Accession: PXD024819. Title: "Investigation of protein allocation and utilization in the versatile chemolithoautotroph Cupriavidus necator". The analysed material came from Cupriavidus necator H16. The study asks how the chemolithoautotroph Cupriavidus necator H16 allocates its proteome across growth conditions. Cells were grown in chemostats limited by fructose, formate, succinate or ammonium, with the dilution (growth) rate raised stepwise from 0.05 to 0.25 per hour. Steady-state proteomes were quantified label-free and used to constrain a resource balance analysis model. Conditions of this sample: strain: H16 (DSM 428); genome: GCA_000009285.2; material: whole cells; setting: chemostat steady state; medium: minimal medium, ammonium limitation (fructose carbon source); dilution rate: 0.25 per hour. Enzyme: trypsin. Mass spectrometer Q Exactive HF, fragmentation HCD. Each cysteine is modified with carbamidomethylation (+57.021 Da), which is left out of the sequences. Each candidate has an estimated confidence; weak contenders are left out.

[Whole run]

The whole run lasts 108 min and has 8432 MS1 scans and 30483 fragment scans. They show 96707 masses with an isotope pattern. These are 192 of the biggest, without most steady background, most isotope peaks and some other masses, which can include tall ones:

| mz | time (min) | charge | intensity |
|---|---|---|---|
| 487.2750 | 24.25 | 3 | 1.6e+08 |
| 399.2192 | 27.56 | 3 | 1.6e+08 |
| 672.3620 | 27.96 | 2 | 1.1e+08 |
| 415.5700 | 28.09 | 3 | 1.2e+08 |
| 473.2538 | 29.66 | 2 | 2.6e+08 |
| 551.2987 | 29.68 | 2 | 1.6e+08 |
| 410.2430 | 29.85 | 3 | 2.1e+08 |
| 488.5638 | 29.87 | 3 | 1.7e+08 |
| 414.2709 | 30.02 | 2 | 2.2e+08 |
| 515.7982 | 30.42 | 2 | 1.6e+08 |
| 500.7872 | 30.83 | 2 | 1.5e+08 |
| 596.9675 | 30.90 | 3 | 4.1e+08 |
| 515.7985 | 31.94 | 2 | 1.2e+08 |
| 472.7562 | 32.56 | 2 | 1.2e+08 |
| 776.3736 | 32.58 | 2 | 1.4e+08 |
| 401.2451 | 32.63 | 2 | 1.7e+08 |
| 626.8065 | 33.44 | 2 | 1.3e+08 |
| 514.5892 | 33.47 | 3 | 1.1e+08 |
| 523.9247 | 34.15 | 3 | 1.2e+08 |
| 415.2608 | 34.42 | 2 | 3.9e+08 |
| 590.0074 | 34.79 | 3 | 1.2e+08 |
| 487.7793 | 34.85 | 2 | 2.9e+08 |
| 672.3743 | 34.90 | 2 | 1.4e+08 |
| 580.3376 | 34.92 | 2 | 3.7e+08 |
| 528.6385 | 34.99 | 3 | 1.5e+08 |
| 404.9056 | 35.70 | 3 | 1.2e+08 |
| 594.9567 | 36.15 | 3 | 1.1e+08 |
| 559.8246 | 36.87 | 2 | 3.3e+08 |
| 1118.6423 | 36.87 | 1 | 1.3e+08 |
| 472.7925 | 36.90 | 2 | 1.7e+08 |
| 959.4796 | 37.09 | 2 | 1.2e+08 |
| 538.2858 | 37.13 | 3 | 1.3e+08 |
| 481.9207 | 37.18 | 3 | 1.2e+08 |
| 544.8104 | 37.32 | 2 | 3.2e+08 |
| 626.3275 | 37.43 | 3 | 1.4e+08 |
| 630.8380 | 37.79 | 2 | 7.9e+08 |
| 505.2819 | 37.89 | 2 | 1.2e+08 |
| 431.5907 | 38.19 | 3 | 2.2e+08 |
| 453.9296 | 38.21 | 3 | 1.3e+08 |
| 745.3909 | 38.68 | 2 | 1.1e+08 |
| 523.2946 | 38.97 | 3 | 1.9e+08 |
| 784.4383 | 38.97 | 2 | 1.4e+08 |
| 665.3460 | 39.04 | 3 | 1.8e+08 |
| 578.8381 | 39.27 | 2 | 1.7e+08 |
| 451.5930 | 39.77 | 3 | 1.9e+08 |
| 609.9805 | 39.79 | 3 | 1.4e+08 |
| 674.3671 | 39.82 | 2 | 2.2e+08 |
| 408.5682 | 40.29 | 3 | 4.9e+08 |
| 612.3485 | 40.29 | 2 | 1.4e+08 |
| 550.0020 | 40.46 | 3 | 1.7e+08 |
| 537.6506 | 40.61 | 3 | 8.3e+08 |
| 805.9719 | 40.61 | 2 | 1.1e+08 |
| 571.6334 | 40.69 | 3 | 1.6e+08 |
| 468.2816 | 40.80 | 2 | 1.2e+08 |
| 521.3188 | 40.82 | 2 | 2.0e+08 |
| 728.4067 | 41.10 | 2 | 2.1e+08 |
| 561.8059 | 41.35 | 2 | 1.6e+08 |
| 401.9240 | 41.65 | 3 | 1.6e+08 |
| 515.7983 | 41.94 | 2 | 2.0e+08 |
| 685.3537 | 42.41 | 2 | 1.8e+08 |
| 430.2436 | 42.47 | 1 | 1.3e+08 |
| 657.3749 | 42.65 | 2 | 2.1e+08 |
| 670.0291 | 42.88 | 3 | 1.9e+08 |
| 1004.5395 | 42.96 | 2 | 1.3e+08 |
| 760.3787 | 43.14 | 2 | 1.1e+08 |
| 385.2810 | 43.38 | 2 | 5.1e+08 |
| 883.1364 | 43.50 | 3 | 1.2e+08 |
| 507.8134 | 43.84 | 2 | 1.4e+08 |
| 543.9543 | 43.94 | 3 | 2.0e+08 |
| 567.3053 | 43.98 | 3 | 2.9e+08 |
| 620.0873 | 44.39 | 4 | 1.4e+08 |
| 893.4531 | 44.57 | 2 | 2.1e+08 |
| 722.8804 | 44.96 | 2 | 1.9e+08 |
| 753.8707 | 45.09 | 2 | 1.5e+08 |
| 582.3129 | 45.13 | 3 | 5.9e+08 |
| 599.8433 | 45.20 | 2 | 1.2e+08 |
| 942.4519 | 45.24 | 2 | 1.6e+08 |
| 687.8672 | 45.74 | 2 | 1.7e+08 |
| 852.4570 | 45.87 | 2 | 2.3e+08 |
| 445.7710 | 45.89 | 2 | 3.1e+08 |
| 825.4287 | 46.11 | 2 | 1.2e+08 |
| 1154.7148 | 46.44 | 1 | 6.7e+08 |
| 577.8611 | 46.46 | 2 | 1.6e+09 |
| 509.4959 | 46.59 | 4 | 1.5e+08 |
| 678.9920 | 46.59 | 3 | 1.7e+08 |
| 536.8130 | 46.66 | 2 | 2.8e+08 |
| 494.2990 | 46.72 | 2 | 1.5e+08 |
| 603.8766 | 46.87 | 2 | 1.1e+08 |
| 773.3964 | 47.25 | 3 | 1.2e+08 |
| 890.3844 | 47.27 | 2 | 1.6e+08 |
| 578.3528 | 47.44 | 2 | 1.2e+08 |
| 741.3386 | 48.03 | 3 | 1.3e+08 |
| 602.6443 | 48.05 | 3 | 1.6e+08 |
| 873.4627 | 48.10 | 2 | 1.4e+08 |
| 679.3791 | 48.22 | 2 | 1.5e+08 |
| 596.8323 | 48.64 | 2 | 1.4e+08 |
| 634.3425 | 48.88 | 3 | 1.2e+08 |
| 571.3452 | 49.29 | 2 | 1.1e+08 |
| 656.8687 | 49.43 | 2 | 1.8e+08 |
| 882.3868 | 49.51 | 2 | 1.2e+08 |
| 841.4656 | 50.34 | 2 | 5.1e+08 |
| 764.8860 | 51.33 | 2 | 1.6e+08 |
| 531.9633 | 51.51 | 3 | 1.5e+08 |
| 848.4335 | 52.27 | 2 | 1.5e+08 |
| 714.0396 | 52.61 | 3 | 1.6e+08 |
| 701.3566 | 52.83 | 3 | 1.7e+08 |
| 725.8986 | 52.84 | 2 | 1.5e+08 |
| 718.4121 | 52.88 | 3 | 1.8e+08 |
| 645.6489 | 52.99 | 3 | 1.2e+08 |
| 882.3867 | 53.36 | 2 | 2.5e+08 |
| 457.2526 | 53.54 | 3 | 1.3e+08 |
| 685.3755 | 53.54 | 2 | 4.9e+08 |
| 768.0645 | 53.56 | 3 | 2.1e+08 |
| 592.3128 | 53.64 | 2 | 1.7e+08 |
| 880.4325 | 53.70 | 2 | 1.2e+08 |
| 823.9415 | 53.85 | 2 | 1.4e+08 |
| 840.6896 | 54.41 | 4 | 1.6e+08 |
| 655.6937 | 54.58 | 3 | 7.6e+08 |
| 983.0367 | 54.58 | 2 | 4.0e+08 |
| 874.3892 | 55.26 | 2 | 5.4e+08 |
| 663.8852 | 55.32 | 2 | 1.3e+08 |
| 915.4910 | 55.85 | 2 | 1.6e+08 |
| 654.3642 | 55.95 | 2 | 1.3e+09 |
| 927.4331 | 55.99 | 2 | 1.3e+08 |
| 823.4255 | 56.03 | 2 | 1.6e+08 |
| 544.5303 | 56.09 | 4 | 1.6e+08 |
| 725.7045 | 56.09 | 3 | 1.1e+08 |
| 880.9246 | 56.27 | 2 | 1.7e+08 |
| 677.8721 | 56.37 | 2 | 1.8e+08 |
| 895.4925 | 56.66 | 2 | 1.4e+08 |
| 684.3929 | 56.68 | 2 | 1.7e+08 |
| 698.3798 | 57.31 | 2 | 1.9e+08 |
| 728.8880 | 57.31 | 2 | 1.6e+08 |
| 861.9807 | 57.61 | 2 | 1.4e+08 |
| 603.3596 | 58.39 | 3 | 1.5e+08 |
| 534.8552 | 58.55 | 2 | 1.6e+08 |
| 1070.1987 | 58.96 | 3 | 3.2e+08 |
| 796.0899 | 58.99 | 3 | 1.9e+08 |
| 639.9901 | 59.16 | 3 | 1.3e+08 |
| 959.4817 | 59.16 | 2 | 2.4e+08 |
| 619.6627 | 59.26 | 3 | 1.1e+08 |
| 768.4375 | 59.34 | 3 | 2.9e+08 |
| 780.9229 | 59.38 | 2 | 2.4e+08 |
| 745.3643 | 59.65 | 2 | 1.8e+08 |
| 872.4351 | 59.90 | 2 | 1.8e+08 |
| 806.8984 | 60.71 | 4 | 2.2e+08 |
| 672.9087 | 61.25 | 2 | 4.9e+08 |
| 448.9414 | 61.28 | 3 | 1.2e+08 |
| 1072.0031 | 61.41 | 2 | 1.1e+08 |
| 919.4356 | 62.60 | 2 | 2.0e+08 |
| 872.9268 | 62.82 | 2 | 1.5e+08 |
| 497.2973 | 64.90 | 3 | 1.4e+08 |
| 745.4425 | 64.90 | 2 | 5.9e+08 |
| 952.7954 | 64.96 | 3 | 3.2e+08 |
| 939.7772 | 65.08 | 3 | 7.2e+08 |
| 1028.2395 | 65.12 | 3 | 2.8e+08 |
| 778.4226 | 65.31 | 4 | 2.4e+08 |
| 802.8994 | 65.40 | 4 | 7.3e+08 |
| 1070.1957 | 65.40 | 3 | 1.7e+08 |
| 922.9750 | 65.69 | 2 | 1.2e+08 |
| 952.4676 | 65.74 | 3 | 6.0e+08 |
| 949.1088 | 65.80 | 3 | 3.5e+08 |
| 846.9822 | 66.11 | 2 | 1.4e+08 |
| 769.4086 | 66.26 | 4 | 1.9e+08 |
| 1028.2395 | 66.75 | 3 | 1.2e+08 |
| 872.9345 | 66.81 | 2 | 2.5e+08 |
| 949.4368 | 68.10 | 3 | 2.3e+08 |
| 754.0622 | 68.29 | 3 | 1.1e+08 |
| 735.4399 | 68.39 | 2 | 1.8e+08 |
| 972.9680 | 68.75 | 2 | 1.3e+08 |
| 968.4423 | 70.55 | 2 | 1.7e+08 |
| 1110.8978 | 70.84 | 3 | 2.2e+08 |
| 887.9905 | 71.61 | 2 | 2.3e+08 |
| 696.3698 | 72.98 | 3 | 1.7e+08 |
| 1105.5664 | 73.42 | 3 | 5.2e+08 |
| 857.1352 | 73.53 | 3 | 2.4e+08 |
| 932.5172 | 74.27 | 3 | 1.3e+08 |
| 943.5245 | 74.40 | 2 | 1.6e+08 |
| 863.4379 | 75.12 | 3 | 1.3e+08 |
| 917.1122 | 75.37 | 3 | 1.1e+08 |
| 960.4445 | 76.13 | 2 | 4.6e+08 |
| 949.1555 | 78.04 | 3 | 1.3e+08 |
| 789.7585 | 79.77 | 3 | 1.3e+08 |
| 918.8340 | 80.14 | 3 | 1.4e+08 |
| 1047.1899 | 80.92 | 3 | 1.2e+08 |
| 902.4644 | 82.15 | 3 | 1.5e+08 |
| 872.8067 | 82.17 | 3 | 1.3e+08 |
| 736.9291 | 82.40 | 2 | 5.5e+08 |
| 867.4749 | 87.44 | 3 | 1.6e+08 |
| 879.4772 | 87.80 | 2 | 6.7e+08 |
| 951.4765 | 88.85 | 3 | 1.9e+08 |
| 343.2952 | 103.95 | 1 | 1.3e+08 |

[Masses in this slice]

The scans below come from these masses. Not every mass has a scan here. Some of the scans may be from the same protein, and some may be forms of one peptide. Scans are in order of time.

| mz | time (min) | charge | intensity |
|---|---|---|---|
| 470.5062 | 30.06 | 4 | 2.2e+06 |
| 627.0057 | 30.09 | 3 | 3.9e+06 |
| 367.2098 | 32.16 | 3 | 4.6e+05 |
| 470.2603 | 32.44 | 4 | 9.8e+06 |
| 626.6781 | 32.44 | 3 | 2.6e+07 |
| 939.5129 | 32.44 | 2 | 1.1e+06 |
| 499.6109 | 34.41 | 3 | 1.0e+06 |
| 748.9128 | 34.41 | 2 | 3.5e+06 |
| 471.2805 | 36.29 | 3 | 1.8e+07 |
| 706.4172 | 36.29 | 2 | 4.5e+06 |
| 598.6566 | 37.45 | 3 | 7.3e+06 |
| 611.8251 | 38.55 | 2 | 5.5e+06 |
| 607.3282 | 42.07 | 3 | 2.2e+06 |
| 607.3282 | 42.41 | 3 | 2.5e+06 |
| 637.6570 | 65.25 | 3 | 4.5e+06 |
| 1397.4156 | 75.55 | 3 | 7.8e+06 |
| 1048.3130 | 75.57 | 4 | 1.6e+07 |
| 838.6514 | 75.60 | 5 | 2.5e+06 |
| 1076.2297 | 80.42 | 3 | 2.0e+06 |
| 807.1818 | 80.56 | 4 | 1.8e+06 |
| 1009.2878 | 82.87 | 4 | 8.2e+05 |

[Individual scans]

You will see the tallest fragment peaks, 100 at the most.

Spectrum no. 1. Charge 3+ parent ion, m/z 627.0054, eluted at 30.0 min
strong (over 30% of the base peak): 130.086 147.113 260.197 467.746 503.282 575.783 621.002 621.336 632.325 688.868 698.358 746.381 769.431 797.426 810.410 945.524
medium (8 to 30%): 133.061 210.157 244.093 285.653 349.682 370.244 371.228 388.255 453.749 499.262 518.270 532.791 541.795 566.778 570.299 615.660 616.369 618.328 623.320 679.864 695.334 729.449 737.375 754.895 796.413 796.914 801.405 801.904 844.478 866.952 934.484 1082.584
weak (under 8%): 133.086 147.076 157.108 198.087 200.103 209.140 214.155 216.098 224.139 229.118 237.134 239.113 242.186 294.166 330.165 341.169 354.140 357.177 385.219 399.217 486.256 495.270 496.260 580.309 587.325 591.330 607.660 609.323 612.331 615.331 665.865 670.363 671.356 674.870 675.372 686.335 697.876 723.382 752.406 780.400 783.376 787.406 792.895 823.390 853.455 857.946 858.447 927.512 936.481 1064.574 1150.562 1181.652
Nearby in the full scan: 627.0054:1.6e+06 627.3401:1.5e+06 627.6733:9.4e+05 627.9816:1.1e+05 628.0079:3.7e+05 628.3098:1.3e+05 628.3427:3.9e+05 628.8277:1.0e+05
Fragment ions: 147.113 is y1 | 260.197 is y2 | 388.255 is y3 | 503.282 is y4 | 616.369 is y5 | 729.449 is y6 | 844.478 is y7 | 945.524 is y8 | 1082.584 is y9 | 541.795 is y9²⁺ | 1181.652 is y10 | 591.330 is y10²⁺ | 385.219 is b3 | 499.262 is b4 | 570.299 is b5 | 285.653 is b5²⁺ | 698.358 is b6 | 349.682 is b6²⁺ | 797.426 is b7 | 399.217 is b7²⁺ | 934.484 is b8 | 467.746 is b8²⁺ | 518.270 is b9²⁺ | 1150.562 is b10 | 575.783 is b10²⁺ | 632.325 is b11²⁺ | 688.868 is b12²⁺ | 746.381 is b13²⁺ | 810.410 is b14²⁺ | 866.952 is b15²⁺ | 130.086 is y1-NH3 | 242.186 is y2-H2O | 370.244 is y3-H2O | 371.228 is y3-NH3 | 486.256 is y4-NH3 | 927.512 is y8-H2O | 1064.574 is y9-H2O | 532.791 is y9-H2O²⁺ | 341.169 is b6-NH3²⁺ | 780.400 is b7-NH3 | 566.778 is b10-H2O²⁺ | 623.320 is b11-H2O²⁺ | 679.864 is b12-H2O²⁺ | 737.375 is b13-H2O²⁺ | 801.405 is b14-H2O²⁺ | 801.904 is b14-NH3²⁺ | 857.946 is b15-H2O²⁺ | 670.363 is a6 | 769.431 is a7 | 621.002 is precursor-H2O³⁺ | 621.336 is precursor-NH3³⁺ | 200.103 is internal AQ | 209.140 is internal VH-CO | 216.098 is internal N(deam)Q-CO | 229.118 is internal EV | 237.134 is internal VH | 239.113 is internal HT | 244.093 is internal N(deam)Q | 330.165 is internal TDL | 354.140 is internal HTD | 357.177 is internal LN(deam)Q | 858.447 is b15-H2O²⁺ 13C
Possible sequences:
1. REVNAQVHTDLLN(deam)QLK (prob. 99%)
Source protein: ATP synthase subunit b (atpF, Q0K5M3)

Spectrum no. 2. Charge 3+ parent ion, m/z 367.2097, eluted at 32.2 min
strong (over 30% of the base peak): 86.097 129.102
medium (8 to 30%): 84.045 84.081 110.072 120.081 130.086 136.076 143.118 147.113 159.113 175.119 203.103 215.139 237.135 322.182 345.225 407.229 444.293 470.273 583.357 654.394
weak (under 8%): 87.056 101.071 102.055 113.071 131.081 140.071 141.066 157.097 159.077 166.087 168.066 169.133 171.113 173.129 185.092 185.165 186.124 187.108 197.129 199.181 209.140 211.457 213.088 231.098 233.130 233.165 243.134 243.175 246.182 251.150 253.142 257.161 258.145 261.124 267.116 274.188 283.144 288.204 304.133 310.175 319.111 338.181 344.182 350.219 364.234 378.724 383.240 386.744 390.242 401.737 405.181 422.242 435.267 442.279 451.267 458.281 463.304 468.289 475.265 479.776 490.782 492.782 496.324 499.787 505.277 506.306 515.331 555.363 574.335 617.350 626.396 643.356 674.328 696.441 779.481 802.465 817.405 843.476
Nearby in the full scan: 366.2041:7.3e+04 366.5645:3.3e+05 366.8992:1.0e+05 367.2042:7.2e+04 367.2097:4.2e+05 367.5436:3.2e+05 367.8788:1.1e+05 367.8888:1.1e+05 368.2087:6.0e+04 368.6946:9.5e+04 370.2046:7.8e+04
Fragment ions: 147.113 is y1 | 310.175 is y2 | 407.229 is y3 | 643.356 is y5 | 322.182 is y5²⁺ | 378.724 is y6²⁺ | 435.267 is y7²⁺ | 499.787 is y8²⁺ | 231.098 is b2 | 344.182 is b3 | 129.102 is y1-H2O | 130.086 is y1-NH3 | 490.782 is y8-H2O²⁺ | 213.088 is b2-H2O | 203.103 is a2 | 350.219 is internal LHV | 364.234 is internal LLH | 463.304 is internal LLHV | 84.045 is Imm-E-H2O | 84.081 is Imm-K-NH3 | 86.097 is Imm-L/I | 102.055 is Imm-E | 110.072 is Imm-H | 136.076 is Imm-Y
Possible sequences:
1. TELLHVPYK (prob. 99%)
Source protein: Probable extra-cytoplasmic solute receptor (H16_A1110, Q0KCM0)
Looks chimeric with: TGVM(ox)LSLHVK (3+, m/z 367.54): 159.077 is b2 | 246.182 is y2 | 258.145 is b3 | 383.240 is y3 | 405.181 is b4 | 496.324 is y4 | 583.357 is y5 | 696.441 is y6 | 843.476 is y7

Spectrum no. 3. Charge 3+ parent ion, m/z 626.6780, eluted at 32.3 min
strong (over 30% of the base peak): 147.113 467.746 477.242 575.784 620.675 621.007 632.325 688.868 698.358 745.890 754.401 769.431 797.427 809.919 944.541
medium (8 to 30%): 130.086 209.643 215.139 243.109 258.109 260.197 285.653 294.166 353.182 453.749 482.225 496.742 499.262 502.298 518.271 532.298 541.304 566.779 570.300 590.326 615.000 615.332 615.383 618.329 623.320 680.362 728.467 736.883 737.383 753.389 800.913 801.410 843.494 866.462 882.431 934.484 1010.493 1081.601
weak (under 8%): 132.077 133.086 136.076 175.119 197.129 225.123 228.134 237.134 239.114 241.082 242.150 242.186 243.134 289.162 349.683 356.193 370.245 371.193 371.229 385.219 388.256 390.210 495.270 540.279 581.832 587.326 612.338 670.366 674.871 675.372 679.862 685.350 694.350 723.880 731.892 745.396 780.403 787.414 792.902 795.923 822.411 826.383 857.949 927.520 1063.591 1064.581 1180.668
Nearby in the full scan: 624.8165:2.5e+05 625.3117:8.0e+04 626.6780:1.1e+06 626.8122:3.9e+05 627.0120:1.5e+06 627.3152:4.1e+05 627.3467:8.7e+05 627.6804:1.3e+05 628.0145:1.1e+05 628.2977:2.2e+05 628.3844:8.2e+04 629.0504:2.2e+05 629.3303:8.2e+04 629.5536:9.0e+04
Against scan 1, the neutral mass is about 0.98 Da lighter. The peaks in common include scan 1's b8²⁺, b9²⁺, b10²⁺, b11²⁺, b12²⁺, y1, y2 and y3. Shifted by that mass, divided by the ion's charge: scan 1's b13²⁺ to 745.890, b14²⁺ to 809.919, b15²⁺ to 866.462, y4 to 502.298, y5 to 615.383.
Fragment ions: 147.113 is y1 | 260.197 is y2 | 388.256 is y3 | 502.298 is y4 | 615.383 is y5 | 728.467 is y6 | 843.494 is y7 | 944.541 is y8 | 1081.601 is y9 | 541.304 is y9²⁺ | 1180.668 is y10 | 385.219 is b3 | 499.262 is b4 | 570.300 is b5 | 285.653 is b5²⁺ | 698.358 is b6 | 349.683 is b6²⁺ | 797.427 is b7 | 934.484 is b8 | 467.746 is b8²⁺ | 518.271 is b9²⁺ | 575.784 is b10²⁺ | 632.325 is b11²⁺ | 688.868 is b12²⁺ | 745.890 is b13²⁺ | 809.919 is b14²⁺ | 866.462 is b15²⁺ | 130.086 is y1-NH3 | 242.186 is y2-H2O | 370.245 is y3-H2O | 371.229 is y3-NH3 | 927.520 is y8-NH3 | 1063.591 is y9-H2O | 1064.581 is y9-NH3 | 532.298 is y9-H2O²⁺ | 581.832 is y10-H2O²⁺ | 780.403 is b7-NH3 | 390.210 is b7-H2O²⁺ | 566.779 is b10-H2O²⁺ | 623.320 is b11-H2O²⁺ | 679.862 is b12-H2O²⁺ | 736.883 is b13-H2O²⁺ | 737.383 is b13-NH3²⁺ | 800.913 is b14-H2O²⁺ | 801.410 is b14-NH3²⁺ | 857.949 is b15-NH3²⁺ | 670.366 is a6 | 769.431 is a7 | 620.675 is precursor-H2O³⁺ | 621.007 is precursor-NH3³⁺ | 228.134 is internal QV | 237.134 is internal VH | 239.114 is internal HT | 242.150 is internal QL | 243.109 is internal NQ | 356.193 is internal LNQ | 680.362 is b12-H2O²⁺ 13C
Possible sequences:
1. REVNAQVHTDLLNQLK (prob. 99%)
Source protein: ATP synthase subunit b (atpF, Q0K5M3)
Looks chimeric with: ELQEYISTGGR (2+, m/z 626.81): 175.119 is y1 | 243.134 is b2 | 289.162 is y3 | 371.193 is b3 | 477.242 is y5 | 590.326 is y6 | 753.389 is y7 | 882.431 is y8 | 1010.493 is y9

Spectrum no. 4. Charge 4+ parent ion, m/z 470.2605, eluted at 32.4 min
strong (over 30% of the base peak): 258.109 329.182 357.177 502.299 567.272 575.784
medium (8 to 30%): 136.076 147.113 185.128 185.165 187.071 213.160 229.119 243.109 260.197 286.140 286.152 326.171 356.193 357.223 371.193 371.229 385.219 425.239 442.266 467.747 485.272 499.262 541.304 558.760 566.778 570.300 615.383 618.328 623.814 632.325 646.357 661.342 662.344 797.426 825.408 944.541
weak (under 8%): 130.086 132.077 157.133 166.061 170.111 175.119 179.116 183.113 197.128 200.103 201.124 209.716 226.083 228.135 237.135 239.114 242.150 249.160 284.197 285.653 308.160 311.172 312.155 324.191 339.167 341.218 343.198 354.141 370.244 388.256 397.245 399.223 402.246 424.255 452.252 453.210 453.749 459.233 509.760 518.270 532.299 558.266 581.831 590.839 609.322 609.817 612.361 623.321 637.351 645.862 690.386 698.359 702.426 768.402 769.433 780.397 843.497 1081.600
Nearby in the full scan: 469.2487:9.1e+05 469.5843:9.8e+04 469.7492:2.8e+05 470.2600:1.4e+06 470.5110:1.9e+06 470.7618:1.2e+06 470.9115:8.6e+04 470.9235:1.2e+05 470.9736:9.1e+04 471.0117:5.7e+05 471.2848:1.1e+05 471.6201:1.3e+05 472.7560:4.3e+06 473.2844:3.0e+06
Same neutral mass as scan 3, at another charge and at about the same time. Recurring here: scan 3's y2, y3, y4, y5, y7, y8, y9 and y9²⁺.
Fragment ions: 147.113 is y1 | 260.197 is y2 | 388.256 is y3 | 502.299 is y4 | 615.383 is y5 | 843.497 is y7 | 944.541 is y8 | 1081.600 is y9 | 541.304 is y9²⁺ | 590.839 is y10²⁺ | 690.386 is y12²⁺ | 286.152 is b2 | 385.219 is b3 | 499.262 is b4 | 570.300 is b5 | 285.653 is b5²⁺ | 698.359 is b6 | 797.426 is b7 | 467.747 is b8²⁺ | 518.270 is b9²⁺ | 575.784 is b10²⁺ | 632.325 is b11²⁺ | 130.086 is y1-NH3 | 370.244 is y3-H2O | 371.229 is y3-NH3 | 485.272 is y4-NH3 | 532.299 is y9-H2O²⁺ | 581.831 is y10-H2O²⁺ | 645.862 is y11-H2O²⁺ | 646.357 is y11-NH3²⁺ | 780.397 is b7-NH3 | 459.233 is b8-NH3²⁺ | 509.760 is b9-NH3²⁺ | 566.778 is b10-H2O²⁺ | 567.272 is b10-NH3²⁺ | 623.321 is b11-H2O²⁺ | 623.814 is b11-NH3²⁺ | 357.223 is a3 | 769.433 is a7 | 200.103 is internal AQ | 201.124 is internal EV-CO | 228.135 is internal QV | 229.119 is internal EV | 237.135 is internal VH | 239.114 is internal HT | 242.150 is internal QL | 243.109 is internal NQ | 341.218 is internal LLN | 354.141 is internal HTD | 356.193 is internal LNQ | 453.210 is internal VHTD
Possible sequences:
1. REVNAQVHTDLLNQLK (prob. 99%)
Source protein: ATP synthase subunit b (atpF, Q0K5M3)

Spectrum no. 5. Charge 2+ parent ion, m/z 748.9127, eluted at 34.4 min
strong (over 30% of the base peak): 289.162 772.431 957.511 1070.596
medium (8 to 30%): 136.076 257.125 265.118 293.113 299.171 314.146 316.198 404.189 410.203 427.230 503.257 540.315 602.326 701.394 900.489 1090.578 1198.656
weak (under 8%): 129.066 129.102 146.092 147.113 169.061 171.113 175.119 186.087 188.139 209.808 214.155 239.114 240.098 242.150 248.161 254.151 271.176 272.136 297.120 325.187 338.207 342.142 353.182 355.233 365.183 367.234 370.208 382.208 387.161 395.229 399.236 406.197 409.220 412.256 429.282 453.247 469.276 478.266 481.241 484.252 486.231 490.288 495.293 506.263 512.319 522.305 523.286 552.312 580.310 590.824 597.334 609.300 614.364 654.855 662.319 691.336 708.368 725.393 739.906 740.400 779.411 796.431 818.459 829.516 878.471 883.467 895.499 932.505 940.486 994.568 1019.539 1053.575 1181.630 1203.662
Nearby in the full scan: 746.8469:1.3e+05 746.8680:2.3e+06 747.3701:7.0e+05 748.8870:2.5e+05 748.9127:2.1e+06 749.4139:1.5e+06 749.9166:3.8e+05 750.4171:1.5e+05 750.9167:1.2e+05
Fragment ions: 175.119 is y1 | 289.162 is y2 | 404.189 is y3 | 503.257 is y4 | 602.326 is y5 | 701.394 is y6 | 772.431 is y7 | 900.489 is y8 | 957.511 is y9 | 1070.596 is y10 | 1198.656 is y11 | 171.113 is b2 | 299.171 is b3 | 427.230 is b4 | 540.315 is b5 | 597.334 is b6 | 725.393 is b7 | 796.431 is b8 | 895.499 is b9 | 994.568 is b10 | 272.136 is y2-NH3 | 387.161 is y3-NH3 | 486.231 is y4-NH3 | 883.467 is y8-NH3 | 940.486 is y9-NH3 | 1053.575 is y10-NH3 | 1181.630 is y11-NH3 | 590.824 is y11-H2O²⁺ | 654.855 is y12-H2O²⁺ | 409.220 is b4-H2O | 410.203 is b4-NH3 | 522.305 is b5-H2O | 523.286 is b5-NH3 | 580.310 is b6-NH3 | 708.368 is b7-NH3 | 779.411 is b8-NH3 | 878.471 is b9-NH3 | 271.176 is a3 | 399.236 is a4 | 512.319 is a5 | 739.906 is precursor-H2O²⁺ | 740.400 is precursor-NH3²⁺ | 186.087 is internal GQ | 214.155 is internal QL-CO | 242.150 is internal QL | 257.125 is internal QQ | 314.146 is internal GQQ | 370.208 is internal QQL
Possible sequences:
1. LGQQLGQAVVVDNR (prob. 99%)
Source protein: Probable extra-cytoplasmic solute receptor (H16_A1110, Q0KCM0)

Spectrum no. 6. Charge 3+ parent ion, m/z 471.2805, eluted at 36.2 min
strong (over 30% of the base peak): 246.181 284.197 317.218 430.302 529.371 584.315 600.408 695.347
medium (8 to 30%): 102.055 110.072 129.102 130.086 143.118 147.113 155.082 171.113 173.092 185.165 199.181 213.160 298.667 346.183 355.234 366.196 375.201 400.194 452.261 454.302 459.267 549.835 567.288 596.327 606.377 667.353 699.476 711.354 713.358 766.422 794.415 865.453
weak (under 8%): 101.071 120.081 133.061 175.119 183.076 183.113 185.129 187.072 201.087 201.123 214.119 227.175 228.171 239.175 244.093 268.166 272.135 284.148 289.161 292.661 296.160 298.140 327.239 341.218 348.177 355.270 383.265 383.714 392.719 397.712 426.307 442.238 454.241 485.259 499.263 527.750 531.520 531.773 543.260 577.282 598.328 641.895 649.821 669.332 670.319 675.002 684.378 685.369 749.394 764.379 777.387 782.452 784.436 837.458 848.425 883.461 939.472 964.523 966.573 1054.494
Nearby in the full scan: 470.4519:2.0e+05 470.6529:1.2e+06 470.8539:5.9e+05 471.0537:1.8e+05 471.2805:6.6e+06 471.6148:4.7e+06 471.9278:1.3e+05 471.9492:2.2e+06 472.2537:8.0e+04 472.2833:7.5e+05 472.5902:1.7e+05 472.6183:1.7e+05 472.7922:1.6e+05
Fragment ions: 147.113 is y1 | 246.181 is y2 | 317.218 is y3 | 430.302 is y4 | 529.371 is y5 | 600.408 is y6 | 699.476 is y7 | 549.835 is y10²⁺ | 606.377 is y11²⁺ | 641.895 is y12²⁺ | 201.087 is b2 | 713.358 is b6 | 883.461 is b8 | 442.238 is b8²⁺ | 129.102 is y1-H2O | 130.086 is y1-NH3 | 228.171 is y2-H2O | 183.076 is b2-H2O | 296.160 is b3-H2O | 452.261 is b4-H2O | 567.288 is b5-H2O | 284.148 is b5-H2O²⁺ | 695.347 is b6-H2O | 348.177 is b6-H2O²⁺ | 794.415 is b7-H2O | 397.712 is b7-H2O²⁺ | 865.453 is b8-H2O | 964.523 is b9-H2O | 102.055 is a1 | 173.092 is a2 | 143.118 is internal VA-CO | 171.113 is internal VA | 185.129 is internal AL | 185.165 is internal VL-CO | 213.160 is internal VL | 244.093 is internal DQ | 272.135 is internal RD | 284.197 is internal AVL | 355.234 is internal AVLA | 383.265 is internal VAVL | 400.194 is internal RDQ | 499.263 is internal RDQV | 101.071 is Imm-Q
Possible sequences:
1. EALRDQVAVLAVK (prob. 99%)
Source protein: ATP synthase subunit b (atpF, Q0K5M3)

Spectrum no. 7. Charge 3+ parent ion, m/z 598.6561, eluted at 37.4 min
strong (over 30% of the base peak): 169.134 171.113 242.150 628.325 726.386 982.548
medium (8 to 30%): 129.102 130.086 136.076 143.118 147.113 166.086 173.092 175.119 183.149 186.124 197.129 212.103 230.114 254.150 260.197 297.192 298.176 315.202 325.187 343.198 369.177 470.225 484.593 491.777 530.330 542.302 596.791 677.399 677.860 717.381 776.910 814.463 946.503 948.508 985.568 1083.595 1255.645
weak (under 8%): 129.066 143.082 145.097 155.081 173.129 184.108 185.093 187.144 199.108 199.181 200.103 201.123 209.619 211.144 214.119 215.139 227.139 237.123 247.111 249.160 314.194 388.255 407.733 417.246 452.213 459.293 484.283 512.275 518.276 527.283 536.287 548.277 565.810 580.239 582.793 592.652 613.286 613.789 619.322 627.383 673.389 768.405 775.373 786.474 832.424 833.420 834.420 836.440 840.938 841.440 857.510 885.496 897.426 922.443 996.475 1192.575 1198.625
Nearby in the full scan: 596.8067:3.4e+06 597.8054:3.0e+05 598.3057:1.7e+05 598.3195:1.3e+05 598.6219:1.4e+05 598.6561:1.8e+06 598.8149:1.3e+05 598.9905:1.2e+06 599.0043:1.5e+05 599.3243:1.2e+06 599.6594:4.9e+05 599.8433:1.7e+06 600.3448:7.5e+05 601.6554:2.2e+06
Fragment ions: 147.113 is y1 | 260.197 is y2 | 388.255 is y3 | 459.293 is y4 | 530.330 is y5 | 677.399 is y6 | 814.463 is y7 | 407.733 is y7²⁺ | 885.496 is y8 | 982.548 is y9 | 491.777 is y9²⁺ | 1083.595 is y10 | 542.302 is y10²⁺ | 1198.625 is y11 | 1255.645 is y12 | 628.325 is y12²⁺ | 677.860 is y13²⁺ | 726.386 is y14²⁺ | 776.910 is y15²⁺ | 518.276 is y15³⁺ | 840.938 is y17²⁺ | 171.113 is b2 | 242.150 is b3 | 343.198 is b4 | 129.102 is y1-H2O | 130.086 is y1-NH3 | 619.322 is y12-H2O²⁺ | 717.381 is y14-H2O²⁺ | 832.424 is y17-NH3²⁺ | 325.187 is b4-H2O | 143.118 is a2 | 315.202 is a4 | 592.652 is precursor-H2O³⁺ | 129.066 is internal GA | 143.082 is internal AA | 145.097 is internal AT-CO | 155.081 is internal AT-H2O | 169.134 is internal PV-CO | 173.092 is internal AT | 197.129 is internal PV | 199.108 is internal TP | 200.103 is internal AQ | 212.103 is internal GAT-H2O | 230.114 is internal GAT | 254.150 is internal PVG | 298.176 is internal TPV | 369.177 is internal PVGD | 470.225 is internal PVGDT | 841.440 is y17²⁺ 13C
Possible sequences:
1. LGATPVGDTPAHFAAQIK (prob. 99%)
Source protein: Probable extra-cytoplasmic solute receptor (H16_A1110, Q0KCM0)

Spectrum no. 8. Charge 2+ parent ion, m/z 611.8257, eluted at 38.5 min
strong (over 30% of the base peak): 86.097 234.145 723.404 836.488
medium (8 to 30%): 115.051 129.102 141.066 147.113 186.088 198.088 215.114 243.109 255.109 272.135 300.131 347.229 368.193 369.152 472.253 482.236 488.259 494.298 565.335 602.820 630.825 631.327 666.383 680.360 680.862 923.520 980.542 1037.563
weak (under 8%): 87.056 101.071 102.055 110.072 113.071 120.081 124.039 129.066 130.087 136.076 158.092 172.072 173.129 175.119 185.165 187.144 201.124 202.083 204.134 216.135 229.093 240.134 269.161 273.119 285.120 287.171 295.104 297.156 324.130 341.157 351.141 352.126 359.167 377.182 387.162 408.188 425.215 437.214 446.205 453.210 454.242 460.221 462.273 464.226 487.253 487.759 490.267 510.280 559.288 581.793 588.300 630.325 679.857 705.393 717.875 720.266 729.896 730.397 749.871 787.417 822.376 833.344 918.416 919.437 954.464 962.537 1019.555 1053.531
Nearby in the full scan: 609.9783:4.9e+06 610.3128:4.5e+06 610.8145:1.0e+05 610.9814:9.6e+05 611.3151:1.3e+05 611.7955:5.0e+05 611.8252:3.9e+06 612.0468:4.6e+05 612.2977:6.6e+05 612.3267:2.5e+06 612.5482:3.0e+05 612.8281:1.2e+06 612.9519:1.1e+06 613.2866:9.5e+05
Fragment ions: 147.113 is y1 | 234.145 is y2 | 347.229 is y3 | 494.298 is y4 | 565.335 is y5 | 666.383 is y6 | 723.404 is y7 | 836.488 is y8 | 923.520 is y9 | 980.542 is y10 | 1037.563 is y11 | 115.051 is b2 | 186.088 is b3 | 243.109 is b4 | 300.131 is b5 | 387.162 is b6 | 129.102 is y1-H2O | 130.087 is y1-NH3 | 216.135 is y2-H2O | 705.393 is y7-H2O | 962.537 is y10-H2O | 1019.555 is y11-H2O | 510.280 is y11-H2O²⁺ | 369.152 is b6-H2O | 482.236 is b7-H2O | 87.056 is a2 | 158.092 is a3 | 215.114 is a4 | 272.135 is a5 | 359.167 is a6 | 602.820 is precursor-H2O²⁺ | 101.071 is internal GA-CO | 129.066 is internal GA | 173.129 is internal SI-CO | 201.124 is internal SI | 202.083 is internal GGS | 273.119 is internal AGGS | 377.182 is internal GTAF | 86.097 is Imm-L/I | 120.081 is Imm-F
Possible sequences:
1. GGAGGSIGTAFLSK (prob. 99%)
Source protein: Probable extra-cytoplasmic solute receptor (H16_A1110, Q0KCM0)

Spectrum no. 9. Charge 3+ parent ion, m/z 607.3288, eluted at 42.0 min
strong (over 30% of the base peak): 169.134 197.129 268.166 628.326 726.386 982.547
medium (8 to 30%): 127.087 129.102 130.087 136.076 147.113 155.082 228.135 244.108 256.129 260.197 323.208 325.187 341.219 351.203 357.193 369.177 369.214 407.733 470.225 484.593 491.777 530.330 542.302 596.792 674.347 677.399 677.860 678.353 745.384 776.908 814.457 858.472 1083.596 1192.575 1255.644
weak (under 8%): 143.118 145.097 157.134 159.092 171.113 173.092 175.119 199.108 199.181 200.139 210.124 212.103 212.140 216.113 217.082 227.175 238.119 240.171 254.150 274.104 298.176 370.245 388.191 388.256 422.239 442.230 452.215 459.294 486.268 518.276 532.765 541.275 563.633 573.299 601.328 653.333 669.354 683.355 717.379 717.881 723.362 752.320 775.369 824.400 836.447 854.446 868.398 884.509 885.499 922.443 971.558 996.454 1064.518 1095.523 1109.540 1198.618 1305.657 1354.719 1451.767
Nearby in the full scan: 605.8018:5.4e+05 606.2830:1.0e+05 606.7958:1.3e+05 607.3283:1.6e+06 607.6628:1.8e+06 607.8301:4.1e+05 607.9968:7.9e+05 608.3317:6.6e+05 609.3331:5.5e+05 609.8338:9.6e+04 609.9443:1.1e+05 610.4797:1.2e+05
Compared with scan 7, this peptide measures about 26.02 Da heavier. The peaks in common include that scan's y10²⁺, y11, y12, y12²⁺, y13²⁺, y14²⁺, y15²⁺ and y15³⁺. Moved by the same mass: that scan's b2 to 197.129, b3 to 268.166, b4 to 369.214.
Fragment ions: 147.113 is y1 | 260.197 is y2 | 388.256 is y3 | 459.294 is y4 | 530.330 is y5 | 677.399 is y6 | 814.457 is y7 | 407.733 is y7²⁺ | 885.499 is y8 | 982.547 is y9 | 491.777 is y9²⁺ | 1083.596 is y10 | 542.302 is y10²⁺ | 1198.618 is y11 | 1255.644 is y12 | 628.326 is y12²⁺ | 1354.719 is y13 | 677.860 is y13²⁺ | 1451.767 is y14 | 726.386 is y14²⁺ | 776.908 is y15²⁺ | 518.276 is y15³⁺ | 197.129 is b2 | 268.166 is b3 | 369.214 is b4 | 129.102 is y1-H2O | 130.087 is y1-NH3 | 370.245 is y3-H2O | 717.379 is y14-H2O²⁺ | 351.203 is b4-H2O | 169.134 is a2 | 240.171 is a3 | 341.219 is a4 | 601.328 is precursor-H2O³⁺ | 145.097 is internal AT-CO | 155.082 is internal AT-H2O | 171.113 is internal TP-CO | 173.092 is internal AT | 199.108 is internal TP | 217.082 is internal DT | 254.150 is internal PVG | 274.104 is internal GDT | 298.176 is internal TPV | 369.177 is internal PVGD | 470.225 is internal PVGDT | 717.881 is y14-H2O²⁺ 13C
Possible sequences:
1. (+26)-LGATPVGDTPAHFAAQIK (prob. 90%)
Source protein: Probable extra-cytoplasmic solute receptor (H16_A1110, Q0KCM0)

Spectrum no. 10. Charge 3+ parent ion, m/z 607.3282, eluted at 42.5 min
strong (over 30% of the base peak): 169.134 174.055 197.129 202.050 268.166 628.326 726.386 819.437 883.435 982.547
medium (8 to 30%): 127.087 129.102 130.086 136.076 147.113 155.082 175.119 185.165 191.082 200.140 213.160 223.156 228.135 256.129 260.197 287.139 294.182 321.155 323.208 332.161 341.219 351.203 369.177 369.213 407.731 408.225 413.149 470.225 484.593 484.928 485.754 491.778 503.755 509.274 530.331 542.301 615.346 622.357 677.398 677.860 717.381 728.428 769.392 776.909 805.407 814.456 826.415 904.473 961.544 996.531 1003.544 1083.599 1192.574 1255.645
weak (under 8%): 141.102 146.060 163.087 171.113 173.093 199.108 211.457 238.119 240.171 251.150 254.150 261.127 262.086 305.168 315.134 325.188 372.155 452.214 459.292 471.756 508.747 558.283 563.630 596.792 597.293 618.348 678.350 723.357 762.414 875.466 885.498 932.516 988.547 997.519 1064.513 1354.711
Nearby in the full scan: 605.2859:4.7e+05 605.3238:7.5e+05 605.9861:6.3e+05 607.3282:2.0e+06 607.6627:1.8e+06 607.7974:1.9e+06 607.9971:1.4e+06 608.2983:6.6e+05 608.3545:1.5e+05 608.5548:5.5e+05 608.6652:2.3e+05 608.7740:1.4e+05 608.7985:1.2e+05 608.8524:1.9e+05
Same precursor as scan 9 and at about the same time. Shared peaks include that scan's y10, y10²⁺, y12, y12²⁺, y13, y13²⁺, y14²⁺ and y15²⁺.
Fragment ions: 147.113 is y1 | 260.197 is y2 | 459.292 is y4 | 530.331 is y5 | 677.398 is y6 | 814.456 is y7 | 407.731 is y7²⁺ | 885.498 is y8 | 982.547 is y9 | 491.778 is y9²⁺ | 1083.599 is y10 | 542.301 is y10²⁺ | 1255.645 is y12 | 628.326 is y12²⁺ | 1354.711 is y13 | 677.860 is y13²⁺ | 726.386 is y14²⁺ | 776.909 is y15²⁺ | 197.129 is b2 | 268.166 is b3 | 369.213 is b4 | 622.357 is b7 | 129.102 is y1-H2O | 130.086 is y1-NH3 | 717.381 is y14-H2O²⁺ | 351.203 is b4-H2O | 169.134 is a2 | 240.171 is a3 | 341.219 is a4 | 155.082 is internal AT-H2O | 171.113 is internal TP-CO | 173.093 is internal AT | 199.108 is internal TP | 254.150 is internal PVG | 369.177 is internal PVGD | 470.225 is internal PVGDT
Possible sequences:
1. (+26)-LGATPVGDTPAHFAAQIK (prob. 85%)
Source protein: Probable extra-cytoplasmic solute receptor (H16_A1110, Q0KCM0)

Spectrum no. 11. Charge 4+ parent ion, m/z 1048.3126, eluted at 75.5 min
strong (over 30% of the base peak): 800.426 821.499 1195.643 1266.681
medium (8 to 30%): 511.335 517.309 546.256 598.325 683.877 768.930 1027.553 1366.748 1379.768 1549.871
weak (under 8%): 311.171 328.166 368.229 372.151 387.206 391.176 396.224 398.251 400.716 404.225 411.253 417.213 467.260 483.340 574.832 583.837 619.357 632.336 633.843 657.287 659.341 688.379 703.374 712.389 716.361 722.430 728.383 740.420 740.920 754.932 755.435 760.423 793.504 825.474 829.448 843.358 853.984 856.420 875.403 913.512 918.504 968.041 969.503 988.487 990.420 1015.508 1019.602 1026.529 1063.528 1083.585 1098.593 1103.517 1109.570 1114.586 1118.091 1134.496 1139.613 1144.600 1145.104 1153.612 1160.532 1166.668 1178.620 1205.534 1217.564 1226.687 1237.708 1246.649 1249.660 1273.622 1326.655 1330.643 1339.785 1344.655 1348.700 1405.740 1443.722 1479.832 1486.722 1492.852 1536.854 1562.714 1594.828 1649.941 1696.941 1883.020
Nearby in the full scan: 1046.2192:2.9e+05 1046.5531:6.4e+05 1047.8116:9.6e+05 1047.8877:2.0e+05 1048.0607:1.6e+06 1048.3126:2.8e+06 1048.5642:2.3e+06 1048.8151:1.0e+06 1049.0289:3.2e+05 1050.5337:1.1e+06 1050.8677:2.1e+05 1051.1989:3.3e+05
Fragment ions: 404.225 is y3 | 517.309 is y4 | 632.336 is y5 | 703.374 is y6 | 800.426 is y7 | 400.716 is y7²⁺ | 913.512 is y8 | 1027.553 is y9 | 1098.593 is y10 | 1195.643 is y11 | 598.325 is y11²⁺ | 1266.681 is y12 | 633.843 is y12²⁺ | 1379.768 is y13 | 1492.852 is y14 | 1549.871 is y15 | 1696.941 is y16 | 1883.020 is y17 | 398.251 is b4 | 511.335 is b5 | 722.430 is b7 | 821.499 is b8 | 411.253 is b8²⁺ | 1019.602 is b10 | 1166.668 is b11 | 583.837 is b11²⁺ | 1237.708 is b12 | 619.357 is b12²⁺ | 1366.748 is b13 | 683.877 is b13²⁺ | 1479.832 is b14 | 740.420 is b14²⁺ | 1536.854 is b15 | 768.930 is b15²⁺ | 1649.941 is b16 | 825.474 is b16²⁺ | 853.984 is b17²⁺ | 918.504 is b18²⁺ | 968.041 is b19²⁺ | 1118.091 is b22²⁺ | 1153.612 is b23²⁺ | 1246.649 is b24²⁺ | 1348.700 is b26²⁺ | 1178.620 is y11-NH3 | 1249.660 is y12-NH3 | 574.832 is b11-H2O²⁺ | 760.423 is b15-NH3²⁺ | 1109.570 is b22-NH3²⁺ | 1144.600 is b23-H2O²⁺ | 1145.104 is b23-NH3²⁺ | 483.340 is a5 | 793.504 is a8 | 311.171 is internal PNV | 372.151 is internal NDAA | 391.176 is internal WFG | 396.224 is internal ALPN | 417.213 is internal PTFA | 546.256 is internal PTFAE | 659.341 is internal PTFAEL | 740.920 is b14²⁺ 13C
Possible sequences:
1. RVAALPNVPTFAELGLGEVNDAAWFGLIAPANLPADIQTR selected as M+2 (prob. 99%)
Source protein: Probable extra-cytoplasmic solute receptor (H16_A1110, Q0KCM0)

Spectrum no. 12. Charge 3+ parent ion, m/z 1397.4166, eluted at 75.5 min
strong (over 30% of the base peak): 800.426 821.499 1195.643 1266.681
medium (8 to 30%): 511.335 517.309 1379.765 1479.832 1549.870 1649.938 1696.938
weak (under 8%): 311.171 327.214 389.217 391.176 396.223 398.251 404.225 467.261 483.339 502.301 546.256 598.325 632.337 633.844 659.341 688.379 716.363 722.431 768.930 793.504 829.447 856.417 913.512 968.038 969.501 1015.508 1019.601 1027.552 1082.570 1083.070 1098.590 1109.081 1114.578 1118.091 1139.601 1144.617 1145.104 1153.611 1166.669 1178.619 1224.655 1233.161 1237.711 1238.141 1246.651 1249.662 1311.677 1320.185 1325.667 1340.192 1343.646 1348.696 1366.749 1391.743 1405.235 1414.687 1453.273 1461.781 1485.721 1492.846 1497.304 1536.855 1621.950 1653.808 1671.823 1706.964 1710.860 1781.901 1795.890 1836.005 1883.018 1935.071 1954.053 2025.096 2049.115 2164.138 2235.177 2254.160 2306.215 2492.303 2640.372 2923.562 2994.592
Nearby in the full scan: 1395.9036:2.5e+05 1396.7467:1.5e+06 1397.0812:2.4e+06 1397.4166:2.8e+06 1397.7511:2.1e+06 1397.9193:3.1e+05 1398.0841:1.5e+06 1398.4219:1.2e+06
Fragment ions: 404.225 is y3 | 517.309 is y4 | 632.337 is y5 | 800.426 is y7 | 913.512 is y8 | 1027.552 is y9 | 1098.590 is y10 | 1195.643 is y11 | 598.325 is y11²⁺ | 1266.681 is y12 | 633.844 is y12²⁺ | 1379.765 is y13 | 1492.846 is y14 | 1549.870 is y15 | 1696.938 is y16 | 1883.018 is y17 | 1954.053 is y18 | 2025.096 is y19 | 2254.160 is y21 | 327.214 is b3 | 398.251 is b4 | 511.335 is b5 | 722.431 is b7 | 821.499 is b8 | 1019.601 is b10 | 1166.669 is b11 | 1237.711 is b12 | 1366.749 is b13 | 1479.832 is b14 | 1536.855 is b15 | 768.930 is b15²⁺ | 1649.938 is b16 | 1706.964 is b17 | 1836.005 is b18 | 1935.071 is b19 | 968.038 is b19²⁺ | 2049.115 is b20 | 2164.138 is b21 | 1082.570 is b21²⁺ | 2235.177 is b22 | 1118.091 is b22²⁺ | 2306.215 is b23 | 1153.611 is b23²⁺ | 2492.303 is b24 | 1246.651 is b24²⁺ | 1320.185 is b25²⁺ | 1348.696 is b26²⁺ | 1405.235 is b27²⁺ | 1461.781 is b28²⁺ | 1497.304 is b29²⁺ | 1178.619 is y11-NH3 | 1249.662 is y12-NH3 | 1109.081 is b22-H2O²⁺ | 1145.104 is b23-NH3²⁺ | 1238.141 is b24-NH3²⁺ | 1311.677 is b25-NH3²⁺ | 1340.192 is b26-NH3²⁺ | 1453.273 is b28-NH3²⁺ | 483.339 is a5 | 793.504 is a8 | 1621.950 is a16 | 311.171 is internal PNV | 391.176 is internal WFG | 396.223 is internal ALPN | 546.256 is internal PTFAE | 659.341 is internal PTFAEL | 1083.070 is b21²⁺ 13C
Possible sequences:
1. RVAALPNVPTFAELGLGEVNDAAWFGLIAPANLPADIQTR selected as M+2 (prob. 99%)
Source protein: Probable extra-cytoplasmic solute receptor (H16_A1110, Q0KCM0)

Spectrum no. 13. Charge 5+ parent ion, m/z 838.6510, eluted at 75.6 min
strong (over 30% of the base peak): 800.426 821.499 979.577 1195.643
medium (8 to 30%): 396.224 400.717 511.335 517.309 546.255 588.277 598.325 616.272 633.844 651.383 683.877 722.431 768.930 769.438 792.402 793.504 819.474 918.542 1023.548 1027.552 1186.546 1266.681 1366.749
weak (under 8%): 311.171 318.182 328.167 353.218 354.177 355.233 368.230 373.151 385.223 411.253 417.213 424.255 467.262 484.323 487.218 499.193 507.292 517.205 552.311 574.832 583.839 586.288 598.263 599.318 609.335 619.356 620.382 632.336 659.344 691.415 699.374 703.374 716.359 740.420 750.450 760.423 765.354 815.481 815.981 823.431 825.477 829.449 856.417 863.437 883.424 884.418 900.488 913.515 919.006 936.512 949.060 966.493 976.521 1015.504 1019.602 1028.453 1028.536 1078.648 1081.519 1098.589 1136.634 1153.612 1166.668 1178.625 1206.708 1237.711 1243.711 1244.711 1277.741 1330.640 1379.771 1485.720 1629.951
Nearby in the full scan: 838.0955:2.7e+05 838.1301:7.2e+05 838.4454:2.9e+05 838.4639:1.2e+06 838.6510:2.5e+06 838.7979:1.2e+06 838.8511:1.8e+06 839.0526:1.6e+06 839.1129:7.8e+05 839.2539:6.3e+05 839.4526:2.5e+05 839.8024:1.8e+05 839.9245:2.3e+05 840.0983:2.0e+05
Fragment ions: 517.309 is y4 | 632.336 is y5 | 703.374 is y6 | 800.426 is y7 | 400.717 is y7²⁺ | 913.515 is y8 | 1027.552 is y9 | 1098.589 is y10 | 1195.643 is y11 | 598.325 is y11²⁺ | 1266.681 is y12 | 633.844 is y12²⁺ | 1379.771 is y13 | 511.335 is b5 | 722.431 is b7 | 821.499 is b8 | 411.253 is b8²⁺ | 1019.602 is b10 | 1166.668 is b11 | 583.839 is b11²⁺ | 1237.711 is b12 | 619.356 is b12²⁺ | 1366.749 is b13 | 683.877 is b13²⁺ | 740.420 is b14²⁺ | 768.930 is b15²⁺ | 825.477 is b16²⁺ | 1153.612 is b23²⁺ | 1178.625 is y11-NH3 | 574.832 is b11-H2O²⁺ | 760.423 is b15-NH3²⁺ | 793.504 is a8 | 311.171 is internal PNV | 318.182 is internal FGL | 353.218 is internal AALP | 354.177 is internal APAN | 355.233 is internal VAAL | 396.224 is internal ALPN | 417.213 is internal PTFA | 424.255 is internal LPNV | 546.255 is internal PTFAE | 659.344 is internal PTFAEL | 769.438 is b15²⁺ 13C
Possible sequences:
1. RVAALPNVPTFAELGLGEVNDAAWFGLIAPANLPADIQTR selected as M+1 (prob. 98%)
Source protein: Probable extra-cytoplasmic solute receptor (H16_A1110, Q0KCM0)

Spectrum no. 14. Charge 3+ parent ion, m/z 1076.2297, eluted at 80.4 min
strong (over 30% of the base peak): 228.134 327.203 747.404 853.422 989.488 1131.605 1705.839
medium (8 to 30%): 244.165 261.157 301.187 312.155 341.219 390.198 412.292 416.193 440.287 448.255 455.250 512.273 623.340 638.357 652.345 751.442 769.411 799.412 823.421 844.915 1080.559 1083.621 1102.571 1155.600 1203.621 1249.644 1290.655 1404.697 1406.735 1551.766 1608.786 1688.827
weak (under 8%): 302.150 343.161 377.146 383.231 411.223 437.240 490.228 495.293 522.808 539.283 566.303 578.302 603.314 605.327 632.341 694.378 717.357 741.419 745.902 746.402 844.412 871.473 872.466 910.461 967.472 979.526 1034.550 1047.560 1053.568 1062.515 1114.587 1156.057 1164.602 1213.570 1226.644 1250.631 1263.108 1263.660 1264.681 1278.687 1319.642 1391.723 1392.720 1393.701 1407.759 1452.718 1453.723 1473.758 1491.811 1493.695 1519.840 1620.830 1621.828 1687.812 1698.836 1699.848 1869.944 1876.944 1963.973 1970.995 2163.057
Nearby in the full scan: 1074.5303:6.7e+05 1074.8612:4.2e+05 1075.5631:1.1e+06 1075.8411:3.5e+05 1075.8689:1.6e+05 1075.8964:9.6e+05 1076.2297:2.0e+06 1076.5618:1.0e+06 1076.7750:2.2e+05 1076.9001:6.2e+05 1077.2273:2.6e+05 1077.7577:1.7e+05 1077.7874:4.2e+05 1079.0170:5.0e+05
Fragment ions: 261.157 is y3 | 390.198 is y4 | 747.404 is y7 | 1034.550 is y10 | 1131.605 is y11 | 566.303 is y11²⁺ | 1473.758 is y14 | 1620.830 is y15 | 495.293 is b6 | 979.526 is b11 | 1164.602 is b13 | 1263.660 is b14 | 1392.720 is b15 | 632.341 is y6-H2O | 1114.587 is y11-NH3 | 1963.973 is b20-NH3 | 1621.828 is y15 13C
Possible sequences:
1. GVGPALNDALAGQVQ(deam)VLFDNLPSSLPFIEGGK selected as M+2 (prob. 35%)
2. GVGPALNDALAGQVQVLFDNLPSSLPFIEGGK selected as M+3 (prob. 35%)
3. GVGPALNDALAGQVQVLFDN(deam)LPSSLPFIEGGK selected as M+2 (prob. 15%)
Deamidation and a 13C precursor both add about 1 Da.
Source protein: Probable extra-cytoplasmic solute receptor (H16_A1110, Q0KCM0)

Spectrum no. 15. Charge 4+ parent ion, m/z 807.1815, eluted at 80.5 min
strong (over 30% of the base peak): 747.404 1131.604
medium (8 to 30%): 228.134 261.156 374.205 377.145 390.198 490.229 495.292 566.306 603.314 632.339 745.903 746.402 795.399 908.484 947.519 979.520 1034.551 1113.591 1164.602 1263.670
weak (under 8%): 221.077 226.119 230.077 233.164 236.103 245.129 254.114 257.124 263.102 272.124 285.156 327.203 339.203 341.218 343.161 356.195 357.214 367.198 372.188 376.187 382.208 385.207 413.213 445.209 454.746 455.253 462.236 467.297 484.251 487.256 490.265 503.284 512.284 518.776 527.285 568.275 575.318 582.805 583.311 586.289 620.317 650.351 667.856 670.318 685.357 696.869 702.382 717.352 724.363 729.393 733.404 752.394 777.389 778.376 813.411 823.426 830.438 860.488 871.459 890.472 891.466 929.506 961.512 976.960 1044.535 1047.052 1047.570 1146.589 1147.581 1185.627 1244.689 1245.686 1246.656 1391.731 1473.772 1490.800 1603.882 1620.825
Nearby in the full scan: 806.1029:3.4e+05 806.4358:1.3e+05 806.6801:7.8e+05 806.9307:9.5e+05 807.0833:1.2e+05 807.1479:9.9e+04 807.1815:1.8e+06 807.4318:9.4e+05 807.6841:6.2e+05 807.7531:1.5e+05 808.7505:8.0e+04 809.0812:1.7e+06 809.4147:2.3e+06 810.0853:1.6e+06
Fragment ions: 261.156 is y3 | 390.198 is y4 | 503.284 is y5 | 650.351 is y6 | 747.404 is y7 | 374.205 is y7²⁺ | 860.488 is y8 | 947.519 is y9 | 1034.551 is y10 | 1131.604 is y11 | 566.306 is y11²⁺ | 1244.689 is y12 | 1620.825 is y15 | 382.208 is b5 | 495.292 is b6 | 724.363 is b8 | 795.399 is b9 | 908.484 is b10 | 979.520 is b11 | 1164.602 is b13 | 1263.670 is b14 | 1391.731 is b15 | 1490.800 is b16 | 1603.882 is b17 | 372.188 is y4-H2O | 632.339 is y6-H2O | 729.393 is y7-H2O | 929.506 is y9-H2O | 1113.591 is y11-H2O | 777.389 is b9-H2O | 778.376 is b9-NH3 | 890.472 is b10-H2O | 961.512 is b11-H2O | 1146.589 is b13-H2O | 1147.581 is b13-NH3 | 467.297 is a6 | 226.119 is internal GPA | 228.134 is internal LN | 230.077 is internal ND | 245.129 is internal PF | 254.114 is internal PSS-H2O | 257.124 is internal AGQ | 263.102 is internal FD | 272.124 is internal PSS | 285.156 is internal GQV | 327.203 is internal VQV | 339.203 is internal GPAL | 341.218 is internal QVL | 343.161 is internal LND | 356.195 is internal QVQ | 376.187 is internal LFD | 377.145 is internal FDN | 385.207 is internal LPSS | 413.213 is internal GQVQ | 487.256 is internal PFIE | 490.229 is internal LFDN | 1245.686 is y12 13C
Possible sequences:
1. GVGPALNDALAGQVQVLFDNLPSSLPFIEGGK selected as M+2 (prob. 99%)
Source protein: Probable extra-cytoplasmic solute receptor (H16_A1110, Q0KCM0)

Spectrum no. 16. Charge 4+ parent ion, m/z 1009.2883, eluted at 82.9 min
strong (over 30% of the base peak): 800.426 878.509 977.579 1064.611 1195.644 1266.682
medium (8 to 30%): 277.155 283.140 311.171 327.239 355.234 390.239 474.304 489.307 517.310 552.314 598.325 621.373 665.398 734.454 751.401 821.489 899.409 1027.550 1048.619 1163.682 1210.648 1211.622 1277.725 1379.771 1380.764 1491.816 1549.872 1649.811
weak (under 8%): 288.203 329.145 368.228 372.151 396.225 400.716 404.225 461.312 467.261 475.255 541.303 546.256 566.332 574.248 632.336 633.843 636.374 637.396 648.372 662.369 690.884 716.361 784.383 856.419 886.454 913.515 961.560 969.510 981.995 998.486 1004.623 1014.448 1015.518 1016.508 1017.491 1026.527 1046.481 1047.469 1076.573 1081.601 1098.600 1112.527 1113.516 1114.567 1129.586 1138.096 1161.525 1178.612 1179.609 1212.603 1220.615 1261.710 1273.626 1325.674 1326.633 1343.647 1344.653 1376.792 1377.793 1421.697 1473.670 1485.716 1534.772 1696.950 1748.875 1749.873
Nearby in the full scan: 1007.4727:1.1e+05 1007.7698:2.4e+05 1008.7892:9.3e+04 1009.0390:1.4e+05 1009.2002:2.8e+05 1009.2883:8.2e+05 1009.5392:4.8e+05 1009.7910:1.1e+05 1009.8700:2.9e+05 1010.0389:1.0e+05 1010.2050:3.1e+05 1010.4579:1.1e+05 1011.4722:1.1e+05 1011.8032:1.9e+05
Fragment ions: 404.225 is y3 | 517.310 is y4 | 632.336 is y5 | 800.426 is y7 | 400.716 is y7²⁺ | 913.515 is y8 | 1027.550 is y9 | 1098.600 is y10 | 1195.644 is y11 | 598.325 is y11²⁺ | 1266.682 is y12 | 633.843 is y12²⁺ | 1379.771 is y13 | 1549.872 is y15 | 1696.950 is y16 | 355.234 is b4 | 566.332 is b6 | 665.398 is b7 | 1081.601 is b11 | 1210.648 is b12 | 1380.764 is b14 | 1178.612 is y11-NH3 | 648.372 is b7-NH3 | 327.239 is a4 | 283.140 is internal PAN | 311.171 is internal PNV | 329.145 is internal VND | 372.151 is internal NDAA | 396.225 is internal ALPN | 546.256 is internal PTFAE | 1179.609 is y11-NH3 13C
Possible sequences:
1. VAALPNVPTFAELGLGEVNDAAWFGLIAPANLPADIQTR selected as M+2 (prob. 90%)
Source protein: Probable extra-cytoplasmic solute receptor (H16_A1110, Q0KCM0)

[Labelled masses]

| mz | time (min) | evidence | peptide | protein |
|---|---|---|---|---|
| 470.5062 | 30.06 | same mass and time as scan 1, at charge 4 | REVNAQVHTDLLN(deam)QLK | atpF |
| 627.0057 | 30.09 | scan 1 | REVNAQVHTDLLN(deam)QLK | atpF |
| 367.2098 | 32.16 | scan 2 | TELLHVPYK | Probable extra-cytoplasmic solute receptor (Q0KCM0) |
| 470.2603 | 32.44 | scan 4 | REVNAQVHTDLLNQLK | atpF |
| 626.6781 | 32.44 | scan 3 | REVNAQVHTDLLNQLK | atpF |
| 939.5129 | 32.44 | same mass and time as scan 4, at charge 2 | REVNAQVHTDLLNQLK | atpF |
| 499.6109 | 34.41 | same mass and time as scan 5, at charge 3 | LGQQLGQAVVVDNR | Probable extra-cytoplasmic solute receptor (Q0KCM0) |
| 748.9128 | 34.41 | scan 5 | LGQQLGQAVVVDNR | Probable extra-cytoplasmic solute receptor (Q0KCM0) |
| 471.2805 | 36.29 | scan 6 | EALRDQVAVLAVK | atpF |
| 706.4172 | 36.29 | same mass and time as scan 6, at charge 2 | EALRDQVAVLAVK | atpF |
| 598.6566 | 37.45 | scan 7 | LGATPVGDTPAHFAAQIK | Probable extra-cytoplasmic solute receptor (Q0KCM0) |
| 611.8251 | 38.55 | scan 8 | GGAGGSIGTAFLSK | Probable extra-cytoplasmic solute receptor (Q0KCM0) |
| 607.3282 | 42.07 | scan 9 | (+26)-LGATPVGDTPAHFAAQIK | Probable extra-cytoplasmic solute receptor (Q0KCM0) |
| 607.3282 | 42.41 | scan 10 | (+26)-LGATPVGDTPAHFAAQIK | Probable extra-cytoplasmic solute receptor (Q0KCM0) |
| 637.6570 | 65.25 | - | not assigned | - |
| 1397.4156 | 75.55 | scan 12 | RVAALPNVPTFAELGLGEVNDAAWFGLIAPANLPADIQTR selected as M+2 | Probable extra-cytoplasmic solute receptor (Q0KCM0) |
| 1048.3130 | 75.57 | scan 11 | RVAALPNVPTFAELGLGEVNDAAWFGLIAPANLPADIQTR selected as M+2 | Probable extra-cytoplasmic solute receptor (Q0KCM0) |
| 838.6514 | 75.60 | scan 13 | RVAALPNVPTFAELGLGEVNDAAWFGLIAPANLPADIQTR selected as M+1 | Probable extra-cytoplasmic solute receptor (Q0KCM0) |
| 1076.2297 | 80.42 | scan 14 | GVGPALNDALAGQVQ(deam)VLFDNLPSSLPFIEGGK selected as M+2 (uncertain) | Probable extra-cytoplasmic solute receptor (Q0KCM0) |
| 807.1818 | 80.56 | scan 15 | GVGPALNDALAGQVQVLFDNLPSSLPFIEGGK selected as M+2 | Probable extra-cytoplasmic solute receptor (Q0KCM0) |
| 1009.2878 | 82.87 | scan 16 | VAALPNVPTFAELGLGEVNDAAWFGLIAPANLPADIQTR selected as M+2 | Probable extra-cytoplasmic solute receptor (Q0KCM0) |

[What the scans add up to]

- Scans 1, 3, 4 and 6: 2 peptides of ATP synthase subunit b (atpF, Q0K5M3). These scans cover residues 118-130 and 138-153 of its 156 residues.
- Scans 2, 5, 7, 8, 9, 10, 11, 12, 13, 14, 15 and 16: 7 peptides of Probable extra-cytoplasmic solute receptor (H16_A1110, Q0KCM0). These scans cover residues 59-86, 182-222, 233-272 and 293-310 of its 328 residues.